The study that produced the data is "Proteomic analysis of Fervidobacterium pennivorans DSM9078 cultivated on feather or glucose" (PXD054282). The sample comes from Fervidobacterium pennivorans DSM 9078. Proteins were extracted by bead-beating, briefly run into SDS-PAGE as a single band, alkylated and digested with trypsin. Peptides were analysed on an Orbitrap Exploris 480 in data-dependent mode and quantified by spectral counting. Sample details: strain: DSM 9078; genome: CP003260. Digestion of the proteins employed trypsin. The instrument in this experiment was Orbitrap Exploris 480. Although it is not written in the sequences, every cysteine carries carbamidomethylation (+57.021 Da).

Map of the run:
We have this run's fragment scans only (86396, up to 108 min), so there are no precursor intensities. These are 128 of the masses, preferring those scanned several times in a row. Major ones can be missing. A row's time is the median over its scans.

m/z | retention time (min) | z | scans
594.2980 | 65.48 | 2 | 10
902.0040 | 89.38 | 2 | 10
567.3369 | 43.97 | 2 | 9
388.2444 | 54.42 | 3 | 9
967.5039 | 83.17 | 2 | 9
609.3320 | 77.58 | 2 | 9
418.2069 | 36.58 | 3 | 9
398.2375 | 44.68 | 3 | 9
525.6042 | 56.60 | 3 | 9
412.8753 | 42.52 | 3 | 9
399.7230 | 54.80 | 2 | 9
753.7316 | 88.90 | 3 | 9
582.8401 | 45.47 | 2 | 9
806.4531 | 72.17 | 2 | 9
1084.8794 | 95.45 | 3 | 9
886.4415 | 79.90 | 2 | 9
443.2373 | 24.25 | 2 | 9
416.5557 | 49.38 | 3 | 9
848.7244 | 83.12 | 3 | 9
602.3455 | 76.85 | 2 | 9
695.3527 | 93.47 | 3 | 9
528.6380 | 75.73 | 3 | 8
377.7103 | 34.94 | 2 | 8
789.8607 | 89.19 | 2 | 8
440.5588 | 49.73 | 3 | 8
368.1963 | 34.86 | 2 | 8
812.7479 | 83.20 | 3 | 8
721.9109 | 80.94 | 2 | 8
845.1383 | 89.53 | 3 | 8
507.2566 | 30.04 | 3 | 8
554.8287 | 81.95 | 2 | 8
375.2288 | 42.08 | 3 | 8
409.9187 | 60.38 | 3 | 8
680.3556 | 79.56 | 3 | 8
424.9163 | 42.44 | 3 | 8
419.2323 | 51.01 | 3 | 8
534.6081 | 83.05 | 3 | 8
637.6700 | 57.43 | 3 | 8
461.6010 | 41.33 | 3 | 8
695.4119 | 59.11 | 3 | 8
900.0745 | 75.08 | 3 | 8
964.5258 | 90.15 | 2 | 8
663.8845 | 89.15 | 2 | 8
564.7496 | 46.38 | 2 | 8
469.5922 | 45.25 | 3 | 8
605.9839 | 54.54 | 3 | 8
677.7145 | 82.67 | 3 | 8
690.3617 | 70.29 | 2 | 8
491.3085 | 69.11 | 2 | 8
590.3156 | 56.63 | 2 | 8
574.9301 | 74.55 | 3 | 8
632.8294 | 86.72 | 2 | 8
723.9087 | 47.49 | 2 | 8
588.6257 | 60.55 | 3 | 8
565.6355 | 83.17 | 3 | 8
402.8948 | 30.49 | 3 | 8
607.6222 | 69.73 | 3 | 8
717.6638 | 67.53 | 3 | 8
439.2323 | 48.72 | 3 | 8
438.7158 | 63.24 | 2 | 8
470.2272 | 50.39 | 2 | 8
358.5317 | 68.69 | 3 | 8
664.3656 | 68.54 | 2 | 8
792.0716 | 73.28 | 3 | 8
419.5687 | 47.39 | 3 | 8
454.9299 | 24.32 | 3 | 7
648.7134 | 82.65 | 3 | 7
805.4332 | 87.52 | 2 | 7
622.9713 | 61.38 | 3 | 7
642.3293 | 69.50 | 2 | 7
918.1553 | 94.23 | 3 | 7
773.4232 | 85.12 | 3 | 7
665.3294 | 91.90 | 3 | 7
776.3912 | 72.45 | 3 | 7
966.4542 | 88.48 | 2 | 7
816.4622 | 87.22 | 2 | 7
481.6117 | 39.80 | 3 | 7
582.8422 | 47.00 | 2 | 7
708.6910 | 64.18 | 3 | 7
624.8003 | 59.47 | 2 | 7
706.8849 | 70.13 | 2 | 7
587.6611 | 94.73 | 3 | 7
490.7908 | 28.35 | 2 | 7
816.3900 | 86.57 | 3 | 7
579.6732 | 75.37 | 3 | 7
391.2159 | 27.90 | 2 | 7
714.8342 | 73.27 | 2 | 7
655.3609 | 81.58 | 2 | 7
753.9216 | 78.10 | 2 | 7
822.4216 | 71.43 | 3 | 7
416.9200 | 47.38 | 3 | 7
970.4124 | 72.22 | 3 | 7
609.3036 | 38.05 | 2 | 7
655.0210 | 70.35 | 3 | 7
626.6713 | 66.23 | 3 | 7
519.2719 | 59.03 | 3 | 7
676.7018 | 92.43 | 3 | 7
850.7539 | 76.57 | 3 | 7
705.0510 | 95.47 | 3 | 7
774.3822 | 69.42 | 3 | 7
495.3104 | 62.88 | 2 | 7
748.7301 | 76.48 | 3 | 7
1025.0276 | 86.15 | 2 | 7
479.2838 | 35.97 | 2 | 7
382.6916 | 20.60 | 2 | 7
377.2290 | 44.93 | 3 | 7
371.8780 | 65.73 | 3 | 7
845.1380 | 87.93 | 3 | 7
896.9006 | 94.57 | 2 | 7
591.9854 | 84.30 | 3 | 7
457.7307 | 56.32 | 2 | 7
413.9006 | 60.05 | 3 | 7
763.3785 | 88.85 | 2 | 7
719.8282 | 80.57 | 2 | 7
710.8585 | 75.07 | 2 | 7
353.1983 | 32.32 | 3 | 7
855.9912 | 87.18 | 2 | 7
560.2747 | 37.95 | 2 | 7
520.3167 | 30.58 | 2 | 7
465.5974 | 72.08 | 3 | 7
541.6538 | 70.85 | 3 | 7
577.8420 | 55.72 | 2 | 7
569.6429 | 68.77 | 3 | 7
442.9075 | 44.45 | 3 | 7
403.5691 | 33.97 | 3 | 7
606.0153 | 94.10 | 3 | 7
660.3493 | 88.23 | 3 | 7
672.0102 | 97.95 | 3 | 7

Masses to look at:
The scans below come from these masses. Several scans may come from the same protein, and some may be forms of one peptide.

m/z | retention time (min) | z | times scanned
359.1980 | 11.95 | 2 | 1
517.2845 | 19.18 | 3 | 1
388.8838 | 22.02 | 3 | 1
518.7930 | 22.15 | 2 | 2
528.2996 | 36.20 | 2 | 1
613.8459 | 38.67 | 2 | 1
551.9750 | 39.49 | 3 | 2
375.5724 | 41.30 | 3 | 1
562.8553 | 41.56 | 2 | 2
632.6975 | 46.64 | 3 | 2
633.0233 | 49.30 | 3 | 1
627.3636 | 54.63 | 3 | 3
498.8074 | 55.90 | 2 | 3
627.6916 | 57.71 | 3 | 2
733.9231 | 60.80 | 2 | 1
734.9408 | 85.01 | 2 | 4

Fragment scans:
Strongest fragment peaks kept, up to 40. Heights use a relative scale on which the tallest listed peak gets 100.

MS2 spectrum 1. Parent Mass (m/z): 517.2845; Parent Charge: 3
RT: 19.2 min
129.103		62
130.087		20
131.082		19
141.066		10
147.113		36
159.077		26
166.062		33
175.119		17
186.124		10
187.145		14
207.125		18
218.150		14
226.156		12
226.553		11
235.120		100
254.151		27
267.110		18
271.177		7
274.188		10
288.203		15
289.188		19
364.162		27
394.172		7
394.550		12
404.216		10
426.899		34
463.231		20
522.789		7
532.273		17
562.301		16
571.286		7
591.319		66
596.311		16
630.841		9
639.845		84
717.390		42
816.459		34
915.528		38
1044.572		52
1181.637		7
Proposed sequence: GTIPHEVVGKQDAAK
Confidence: very strong, 99%
Could also be: n/a
Peak annotations: 235.12 internal PH | 639.85 y12++ | 591.32 y11++ | 129.10 y1-H2O | 1044.57 y10 | 717.39 y7 | 915.53 y9 | 147.11 y1 | 816.46 y8 | 426.90 y12+++ | 254.15 b3-H2O | 364.16 internal PHE | 159.08 b2 | 463.23 internal PHEV | 130.09 y1-NH3 | 289.19 y3 | 131.08 a2 | 207.13 internal PH-CO | 267.11 internal HE | 532.27 y5 | 562.30 internal PHEVV | 218.15 y2 | 141.07 b2-H2O | 404.22 y4 | 186.12 internal GK | 630.84 y12-H2O++ | 271.18 y3-H2O | 1181.64 y11 | 522.79 y10++

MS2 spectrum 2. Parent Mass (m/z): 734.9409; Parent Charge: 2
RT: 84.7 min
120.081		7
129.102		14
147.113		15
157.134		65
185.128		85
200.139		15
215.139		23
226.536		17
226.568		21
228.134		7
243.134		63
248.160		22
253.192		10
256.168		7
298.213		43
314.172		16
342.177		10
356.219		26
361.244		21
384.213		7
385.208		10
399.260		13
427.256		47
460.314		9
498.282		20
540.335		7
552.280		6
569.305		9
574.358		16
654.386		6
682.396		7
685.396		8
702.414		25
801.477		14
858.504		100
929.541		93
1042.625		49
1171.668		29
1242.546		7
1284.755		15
Proposed sequence: AILELAGVQNVLTK
Confidence: very strong, 99%
Could also be: n/a
Peak annotations: 858.50 y8 | 929.54 y9 | 185.13 b2 | 157.13 a2 | 243.13 internal LE | 1042.63 y10 | 427.26 b4 | 298.21 b3 | 1171.67 y11 | 356.22 internal ILE | 702.41 y6 | 215.14 internal LT | 248.16 y2 | 361.24 y3 | 314.17 internal ELA | 574.36 y5 | 200.14 internal VQ-CO | 147.11 y1 | 1284.76 y12 | 129.10 y1-H2O | 801.48 y7 | 399.26 a4 | 342.18 internal VQN | 460.31 y4 | 540.34 b5 | 228.13 internal VQ

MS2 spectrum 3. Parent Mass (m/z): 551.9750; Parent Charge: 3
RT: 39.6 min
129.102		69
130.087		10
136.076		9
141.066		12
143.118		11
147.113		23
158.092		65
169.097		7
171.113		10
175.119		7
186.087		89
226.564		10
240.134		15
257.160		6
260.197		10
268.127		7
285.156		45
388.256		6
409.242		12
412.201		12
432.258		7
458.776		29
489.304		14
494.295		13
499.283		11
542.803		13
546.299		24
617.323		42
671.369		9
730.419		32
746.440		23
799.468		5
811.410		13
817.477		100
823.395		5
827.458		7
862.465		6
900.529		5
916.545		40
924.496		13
Proposed sequence: MKPAAPGTGIIANGTVR
Confidence: strong, 90%
Could also be: n/a
Peak annotations: 158.09 y1-NH3 | 730.42 y7 | 546.30 y5 | 240.13 internal PAA | 811.41 b9 | 924.50 b10 | 432.26 y4 | 827.46 parent++ | 175.12 y1 | 257.16 y2-NH3 | 900.53 y9

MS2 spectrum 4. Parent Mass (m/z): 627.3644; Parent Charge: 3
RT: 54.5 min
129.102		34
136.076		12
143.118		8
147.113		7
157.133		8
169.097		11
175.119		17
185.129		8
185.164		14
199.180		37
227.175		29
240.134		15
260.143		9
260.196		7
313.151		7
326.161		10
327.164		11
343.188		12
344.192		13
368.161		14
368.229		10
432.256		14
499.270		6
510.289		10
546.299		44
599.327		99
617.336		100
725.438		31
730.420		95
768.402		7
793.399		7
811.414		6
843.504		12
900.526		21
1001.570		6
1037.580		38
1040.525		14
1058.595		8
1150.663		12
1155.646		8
Relative to scan 3, the neutral mass is about 226.17 Da heavier. Recurring here: scan 3's y1, y4, y5, y7 and y9. Moved by the same mass: that scan's b9 to 1037.58 (b11 here), b10 to 1150.66 (b12 here).
Proposed sequence: ILMKPAAPGTGIIANGTVR
Confidence: very strong, 99%
Could also be: n/a
Peak annotations: 617.34 y6 | 599.33 y6-H2O | 730.42 y7 | 546.30 y5 | 1037.58 b11 | 199.18 a2 | 725.44 b7 | 227.18 b2 | 900.53 y9 | 175.12 y1 | 240.13 internal PAA | 432.26 y4 | 843.50 y8 | 1150.66 b12 | 169.10 internal PA | 327.16 internal APGT | 510.29 b11-H2O++ | 368.23 internal KPAA | 260.14 internal MK | 1155.65 y12 | 157.13 internal IA-CO | 1058.60 y11 | 185.13 internal IA | 313.15 internal PGTG | 1001.57 y10

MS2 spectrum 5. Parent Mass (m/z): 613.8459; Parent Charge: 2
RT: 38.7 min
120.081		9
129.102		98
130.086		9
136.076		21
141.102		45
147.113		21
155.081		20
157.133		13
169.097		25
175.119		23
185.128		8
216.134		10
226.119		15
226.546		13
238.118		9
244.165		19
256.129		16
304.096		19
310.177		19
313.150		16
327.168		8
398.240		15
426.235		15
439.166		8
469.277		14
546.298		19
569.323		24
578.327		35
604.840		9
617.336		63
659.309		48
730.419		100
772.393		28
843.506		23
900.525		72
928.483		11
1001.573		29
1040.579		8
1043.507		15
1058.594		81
Relative to scan 3, the neutral mass is about 427.23 Da lighter. Shared peaks include that scan's y1, y5, y7 and y9.
Proposed sequence: APGTGIIANGTVR
Confidence: very strong, 99%
Could also be: n/a
Peak annotations: 730.42 y7 | 1058.59 y11 | 900.53 y9 | 617.34 y6 | 141.10 a2 | 578.33 y12++ | 1001.57 y10 | 169.10 b2 | 569.32 y12-H2O++ | 175.12 y1 | 843.51 y8 | 155.08 internal PG | 546.30 y5 | 313.15 internal PGTG | 256.13 internal PGT | 426.24 internal PGTGI | 226.12 b3 | 157.13 internal IA-CO | 604.84 parent-H2O++ | 238.12 internal PGT-H2O | 327.17 b4 | 185.13 internal IA | 1040.58 y11-H2O

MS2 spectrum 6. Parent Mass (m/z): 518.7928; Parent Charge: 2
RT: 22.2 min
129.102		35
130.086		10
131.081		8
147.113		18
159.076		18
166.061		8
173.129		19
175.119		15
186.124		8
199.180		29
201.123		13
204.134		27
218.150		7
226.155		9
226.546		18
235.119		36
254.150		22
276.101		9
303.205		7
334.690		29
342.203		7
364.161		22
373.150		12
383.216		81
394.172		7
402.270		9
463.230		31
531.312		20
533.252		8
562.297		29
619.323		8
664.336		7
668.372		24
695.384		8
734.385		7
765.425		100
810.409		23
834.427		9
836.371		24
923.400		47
Relative to scan 1, this peptide measures about 513.26 Da lighter. The peaks in common include scan 1's b2 and y1. Shifted by that mass: that scan's y7 to 204.13 (y2 here), y8 to 303.21 (y3 here), y9 to 402.27 (y4 here), y10 to 531.31 (y5 here), y11 to 668.37 (y6 here).
Proposed sequence: GTIPHEVVGK
Confidence: very strong, 99%
Could also be: n/a
Peak annotations: 765.43 y7 | 383.22 y7++ | 235.12 internal PH | 129.10 y1-H2O | 463.23 internal PHEV | 334.69 y6++ | 562.30 internal PHEVV | 204.13 y2 | 668.37 y6 | 364.16 internal PHE | 254.15 b3-H2O | 531.31 y5 | 147.11 y1 | 159.08 b2 | 130.09 y1-NH3 | 402.27 y4 | 619.32 internal PHEVVG | 186.12 y2-H2O | 131.08 a2 | 734.39 b7 | 303.21 y3

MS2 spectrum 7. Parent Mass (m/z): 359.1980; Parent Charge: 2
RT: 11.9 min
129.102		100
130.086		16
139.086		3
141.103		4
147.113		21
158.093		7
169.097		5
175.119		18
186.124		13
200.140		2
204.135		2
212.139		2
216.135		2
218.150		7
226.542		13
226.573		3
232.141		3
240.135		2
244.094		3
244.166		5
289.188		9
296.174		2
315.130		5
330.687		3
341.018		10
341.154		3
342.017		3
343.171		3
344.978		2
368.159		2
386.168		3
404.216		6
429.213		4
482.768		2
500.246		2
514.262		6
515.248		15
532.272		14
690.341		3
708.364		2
Compared with scan 1, the neutral mass is about 832.45 Da lighter. Shared peaks include scan 1's y1, y2, y3, y4 and y5.
Proposed sequence: GKQDAAK
Confidence: very strong, 99%
Could also be: n/a
Peak annotations: 129.10 y1-H2O | 147.11 y1 | 130.09 y1-NH3 | 515.25 y5-NH3 | 532.27 y5 | 186.12 b2 | 289.19 y3 | 218.15 y2 | 514.26 y5-H2O | 404.22 y4 | 169.10 b2-NH3 | 315.13 internal QDA | 429.21 b4 | 330.69 y6++ | 386.17 internal QDAA | 296.17 b3-H2O | 200.14 y2-H2O | 500.25 b5

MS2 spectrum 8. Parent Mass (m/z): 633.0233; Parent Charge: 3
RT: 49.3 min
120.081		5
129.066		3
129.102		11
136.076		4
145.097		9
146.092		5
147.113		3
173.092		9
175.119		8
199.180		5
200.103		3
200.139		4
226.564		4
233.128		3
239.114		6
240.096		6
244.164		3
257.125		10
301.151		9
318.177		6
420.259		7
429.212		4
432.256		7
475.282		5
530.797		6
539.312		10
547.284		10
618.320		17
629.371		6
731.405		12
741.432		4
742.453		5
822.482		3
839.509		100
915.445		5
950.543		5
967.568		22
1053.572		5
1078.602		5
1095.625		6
Proposed sequence: ILM[+15.9949]KPAAPGTGIIAN[+0.9840]GTVR
Confidence: strong, 85%
Could also be: n/a
Peak annotations: 618.32 y6 | 731.41 y7 | 547.28 y5 | 301.15 y6-NH3++ | 175.12 y1 | 432.26 y4 | 199.18 a2 | 1053.57 b11 | 741.43 b7

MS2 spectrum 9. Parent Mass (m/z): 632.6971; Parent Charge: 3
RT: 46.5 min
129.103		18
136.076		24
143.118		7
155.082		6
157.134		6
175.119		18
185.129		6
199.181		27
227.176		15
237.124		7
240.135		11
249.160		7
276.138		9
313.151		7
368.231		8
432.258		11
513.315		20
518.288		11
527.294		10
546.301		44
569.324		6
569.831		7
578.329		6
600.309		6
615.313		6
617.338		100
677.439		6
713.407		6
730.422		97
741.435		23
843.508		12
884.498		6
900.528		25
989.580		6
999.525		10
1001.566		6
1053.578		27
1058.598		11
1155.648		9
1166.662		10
Compared with scan 8, the neutral mass is about 0.98 Da lighter. Recurring here: scan 8's b7, b11, y1 and y4. Moved by the same mass: that scan's y5 to 546.30, y6 to 617.34, y7 to 730.42.
Proposed sequence: ILM[+15.9949]KPAAPGTGIIANGTVR
Confidence: very strong, 99%
Could also be: n/a
Peak annotations: 617.34 y6 | 730.42 y7 | 546.30 y5 | 199.18 a2 | 1053.58 b11 | 900.53 y9 | 741.44 b7 | 175.12 y1 | 227.18 b2 | 843.51 y8 | 432.26 y4 | 240.14 internal PAA | 518.29 b11-H2O++ | 1058.60 y11 | 1166.66 b12 | 527.29 b11++ | 1155.65 y12 | 276.14 internal M[+15.9949]K | 368.23 internal KPAA | 313.15 internal PGTG | 989.58 b11-CH4SO | 677.44 b7-CH4SO | 157.13 internal IA-CO | 600.31 y6-NH3 | 185.13 internal IA | 569.32 y12-H2O++ | 578.33 y12++ | 155.08 internal PG

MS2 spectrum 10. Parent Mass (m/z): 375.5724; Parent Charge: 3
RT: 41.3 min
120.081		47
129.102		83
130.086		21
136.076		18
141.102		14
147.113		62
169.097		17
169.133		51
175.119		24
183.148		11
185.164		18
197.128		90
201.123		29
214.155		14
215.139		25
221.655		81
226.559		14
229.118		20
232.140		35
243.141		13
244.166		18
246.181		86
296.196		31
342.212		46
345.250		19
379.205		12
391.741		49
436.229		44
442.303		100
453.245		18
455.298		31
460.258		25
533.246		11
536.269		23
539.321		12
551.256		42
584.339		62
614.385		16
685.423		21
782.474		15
Proposed sequence: KNVIEVPVVK
Confidence: very strong, 99%
Could also be: n/a
Peak annotations: 442.30 y4 | 246.18 y2 | 129.10 y1-H2O | 221.66 y4++ | 584.34 b5 | 147.11 y1 | 342.21 b3 | 296.20 internal VPV | 455.30 b4 | 130.09 y1-NH3 | 345.25 y3

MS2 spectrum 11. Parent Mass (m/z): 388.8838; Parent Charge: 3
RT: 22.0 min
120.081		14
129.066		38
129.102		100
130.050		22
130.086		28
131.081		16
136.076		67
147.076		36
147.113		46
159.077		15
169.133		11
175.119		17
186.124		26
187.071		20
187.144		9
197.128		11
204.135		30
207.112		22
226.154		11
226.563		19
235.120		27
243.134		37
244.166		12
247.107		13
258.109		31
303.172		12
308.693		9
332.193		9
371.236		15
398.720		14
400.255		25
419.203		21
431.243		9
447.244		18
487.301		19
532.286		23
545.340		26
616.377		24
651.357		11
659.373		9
Against scan 6, this peptide measures about 128.06 Da heavier. Recurring here: that scan's b2. Shifted by that mass, divided by the ion's charge: that scan's y2 to 332.19 (y3 here), y5 to 659.37 (y6 here), y6++ to 398.72 (y7++ here), y7++ to 447.24 (y8++ here).
Proposed sequence: GTIPHEVVGKQ
Confidence: very strong, 99%
Could also be: n/a
Peak annotations: 129.07 y1-H2O | 147.08 y1 | 130.05 y1-NH3 | 447.24 y8++ | 131.08 a2 | 159.08 b2 | 398.72 y7++ | 244.17 a3 | 332.19 y3 | 659.37 y6

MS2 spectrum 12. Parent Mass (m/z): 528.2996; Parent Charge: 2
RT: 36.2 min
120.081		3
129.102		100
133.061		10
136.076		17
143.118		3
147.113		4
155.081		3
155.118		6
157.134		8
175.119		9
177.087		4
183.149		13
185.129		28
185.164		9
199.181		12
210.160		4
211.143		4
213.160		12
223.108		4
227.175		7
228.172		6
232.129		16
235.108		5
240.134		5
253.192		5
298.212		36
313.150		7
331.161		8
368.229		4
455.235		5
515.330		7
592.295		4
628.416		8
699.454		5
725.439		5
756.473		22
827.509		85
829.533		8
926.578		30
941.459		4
Compared with scan 4, the neutral mass is about 824.49 Da lighter. Shared peaks include that scan's b2 and b7. Moved by the same mass: that scan's y10 to 177.09 (y2 here), y12 to 331.16 (y4 here).
Proposed sequence: ILMKPAAPGTG
Confidence: weak, 60%
Could also be: n/a
Peak annotations: 199.18 a2 | 331.16 y4 | 227.18 b2 | 313.15 y4-H2O | 725.44 b7 | 177.09 y2

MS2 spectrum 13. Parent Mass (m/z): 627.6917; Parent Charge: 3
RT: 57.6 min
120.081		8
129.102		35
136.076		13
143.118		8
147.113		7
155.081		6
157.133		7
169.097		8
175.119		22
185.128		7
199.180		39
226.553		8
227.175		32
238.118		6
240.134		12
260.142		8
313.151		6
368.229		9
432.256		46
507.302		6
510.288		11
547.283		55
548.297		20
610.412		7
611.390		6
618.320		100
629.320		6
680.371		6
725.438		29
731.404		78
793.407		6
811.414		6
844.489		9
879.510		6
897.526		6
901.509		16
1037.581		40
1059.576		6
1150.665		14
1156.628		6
Compared with scan 4, this peptide measures about 0.98 Da heavier. Recurring here: scan 4's b2, b7, b11, b12, y1 and y4. Moved by the same mass: that scan's y5 to 547.28, y6 to 618.32, y7 to 731.40, y8 to 844.49, y9 to 901.51.
Proposed sequence: ILMKPAAPGTGIIAN[+0.9840]GTVR
Confidence: very strong, 99%
Could also be: n/a
Peak annotations: 618.32 y6 | 731.40 y7 | 547.28 y5 | 432.26 y4 | 1037.58 b11 | 199.18 a2 | 227.18 b2 | 725.44 b7 | 175.12 y1 | 901.51 y9 | 1150.67 b12 | 240.13 internal PAA | 510.29 b11-H2O++ | 368.23 internal KPAA | 844.49 y8 | 260.14 internal MK | 169.10 internal PA | 157.13 internal IA-CO | 185.13 internal IA | 1156.63 y12 | 313.15 internal PGTG | 155.08 internal PG | 1059.58 y11 | 879.51 b9

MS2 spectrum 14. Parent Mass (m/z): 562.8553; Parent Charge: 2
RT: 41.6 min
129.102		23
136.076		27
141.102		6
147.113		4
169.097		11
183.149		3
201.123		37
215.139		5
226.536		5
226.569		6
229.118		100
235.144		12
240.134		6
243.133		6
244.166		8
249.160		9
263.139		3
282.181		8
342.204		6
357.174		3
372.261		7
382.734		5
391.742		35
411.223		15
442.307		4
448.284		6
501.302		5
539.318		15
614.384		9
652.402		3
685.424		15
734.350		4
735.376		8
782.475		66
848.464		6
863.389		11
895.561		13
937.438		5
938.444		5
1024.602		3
Proposed sequence: KNVIEVPVVK
Confidence: weak, 55%
Could also be: n/a
Peak annotations: 129.10 y1-H2O | 342.20 b6++ | 147.11 y1 | 442.31 y4 | 652.40 y6-H2O

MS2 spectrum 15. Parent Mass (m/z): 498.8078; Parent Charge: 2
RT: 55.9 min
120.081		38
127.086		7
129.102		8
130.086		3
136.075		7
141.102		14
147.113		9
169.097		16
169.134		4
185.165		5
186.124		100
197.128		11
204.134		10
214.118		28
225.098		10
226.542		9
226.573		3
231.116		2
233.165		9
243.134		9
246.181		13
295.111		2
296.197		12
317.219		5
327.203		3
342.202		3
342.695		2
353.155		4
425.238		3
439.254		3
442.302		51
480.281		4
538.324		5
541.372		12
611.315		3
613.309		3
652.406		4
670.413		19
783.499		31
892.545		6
Relative to scan 10, this peptide measures about 128.09 Da lighter. The peaks in common include that scan's y1, y2 and y4. Shifted by that mass: that scan's b3 to 214.12 (b2 here), b4 to 327.20 (b3 here).
Proposed sequence: NVIEVPVVK
Confidence: very strong, 99%
Could also be: n/a
Peak annotations: 186.12 a2 | 442.30 y4 | 783.50 y7 | 214.12 b2 | 670.41 y6 | 246.18 y2 | 296.20 internal VPV | 541.37 y5 | 197.13 internal VP | 243.13 internal IE | 147.11 y1 | 129.10 y1-H2O | 652.41 y6-H2O | 169.13 internal VP-CO | 327.20 b3 | 130.09 y1-NH3 | 342.20 internal VIE | 439.25 internal IEVP | 425.24 internal EVPV

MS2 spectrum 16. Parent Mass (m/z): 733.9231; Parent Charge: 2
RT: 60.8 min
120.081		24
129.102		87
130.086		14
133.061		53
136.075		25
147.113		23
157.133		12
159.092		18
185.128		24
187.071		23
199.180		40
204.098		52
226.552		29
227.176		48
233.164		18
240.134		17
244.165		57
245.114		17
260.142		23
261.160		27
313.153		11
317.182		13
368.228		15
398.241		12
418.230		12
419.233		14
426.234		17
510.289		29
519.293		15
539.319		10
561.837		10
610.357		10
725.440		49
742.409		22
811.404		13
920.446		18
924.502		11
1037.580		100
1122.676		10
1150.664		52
Against scan 4, the neutral mass is about 413.24 Da lighter. The peaks in common include that scan's b2, b7, b11 and b12. Moved by the same mass: that scan's y5 to 133.06 (y1 here), y6 to 204.10 (y2 here), y7 to 317.18 (y3 here), y12 to 742.41 (y8 here).
Proposed sequence: ILMKPAAPGTGIIAN
Confidence: strong, 90%
Could also be: n/a
Peak annotations: 1037.58 b11 | 133.06 y1 | 204.10 y2 | 1150.66 b12 | 725.44 b7 | 227.18 b2 | 199.18 a2 | 510.29 b11-H2O++ | 185.13 internal IA | 187.07 y2-NH3 | 260.14 internal MK | 742.41 y8 | 426.23 internal PGTGI | 240.13 internal PAA | 519.29 b11++ | 368.23 internal KPAA | 317.18 y3 | 157.13 internal IA-CO | 313.15 internal PGTG | 1122.68 a12 | 539.32 internal PGTGII

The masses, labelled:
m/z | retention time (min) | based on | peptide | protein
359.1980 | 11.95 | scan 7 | GKQDAAK | rpsE
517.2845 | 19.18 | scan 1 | GTIPHEVVGKQDAAK | rpsE
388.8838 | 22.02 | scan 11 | GTIPHEVVGKQ | rpsE
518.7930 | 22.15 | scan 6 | GTIPHEVVGK | rpsE
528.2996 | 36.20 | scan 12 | ILMKPAAPGTG (uncertain) | rpsE, if the peptide is right
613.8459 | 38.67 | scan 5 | APGTGIIANGTVR | rpsE
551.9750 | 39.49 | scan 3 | MKPAAPGTGIIANGTVR | rpsE
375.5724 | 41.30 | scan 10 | KNVIEVPVVK | rpsE
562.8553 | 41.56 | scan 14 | KNVIEVPVVK (uncertain) | rpsE, if the peptide is right
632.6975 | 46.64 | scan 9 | ILM[+15.9949]KPAAPGTGIIANGTVR | rpsE
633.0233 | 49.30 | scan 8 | ILM[+15.9949]KPAAPGTGIIAN[+0.9840]GTVR | rpsE
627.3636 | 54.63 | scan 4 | ILMKPAAPGTGIIANGTVR | rpsE
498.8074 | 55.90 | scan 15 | NVIEVPVVK | rpsE
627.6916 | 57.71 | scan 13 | ILMKPAAPGTGIIAN[+0.9840]GTVR | rpsE
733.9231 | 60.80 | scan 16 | ILMKPAAPGTGIIAN | rpsE
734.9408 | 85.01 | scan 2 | AILELAGVQNVLTK | rpsE

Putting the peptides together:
- Scans 1, 2, 3, 4, 5, 6, 7, 8, 9, 10, 11, 13, 15 and 16: 11 peptides of Small ribosomal subunit protein uS5 (rpsE, H9UD80). These scans cover residues 73-130 of its 176 residues. Scans 12 and 14 may belong here too.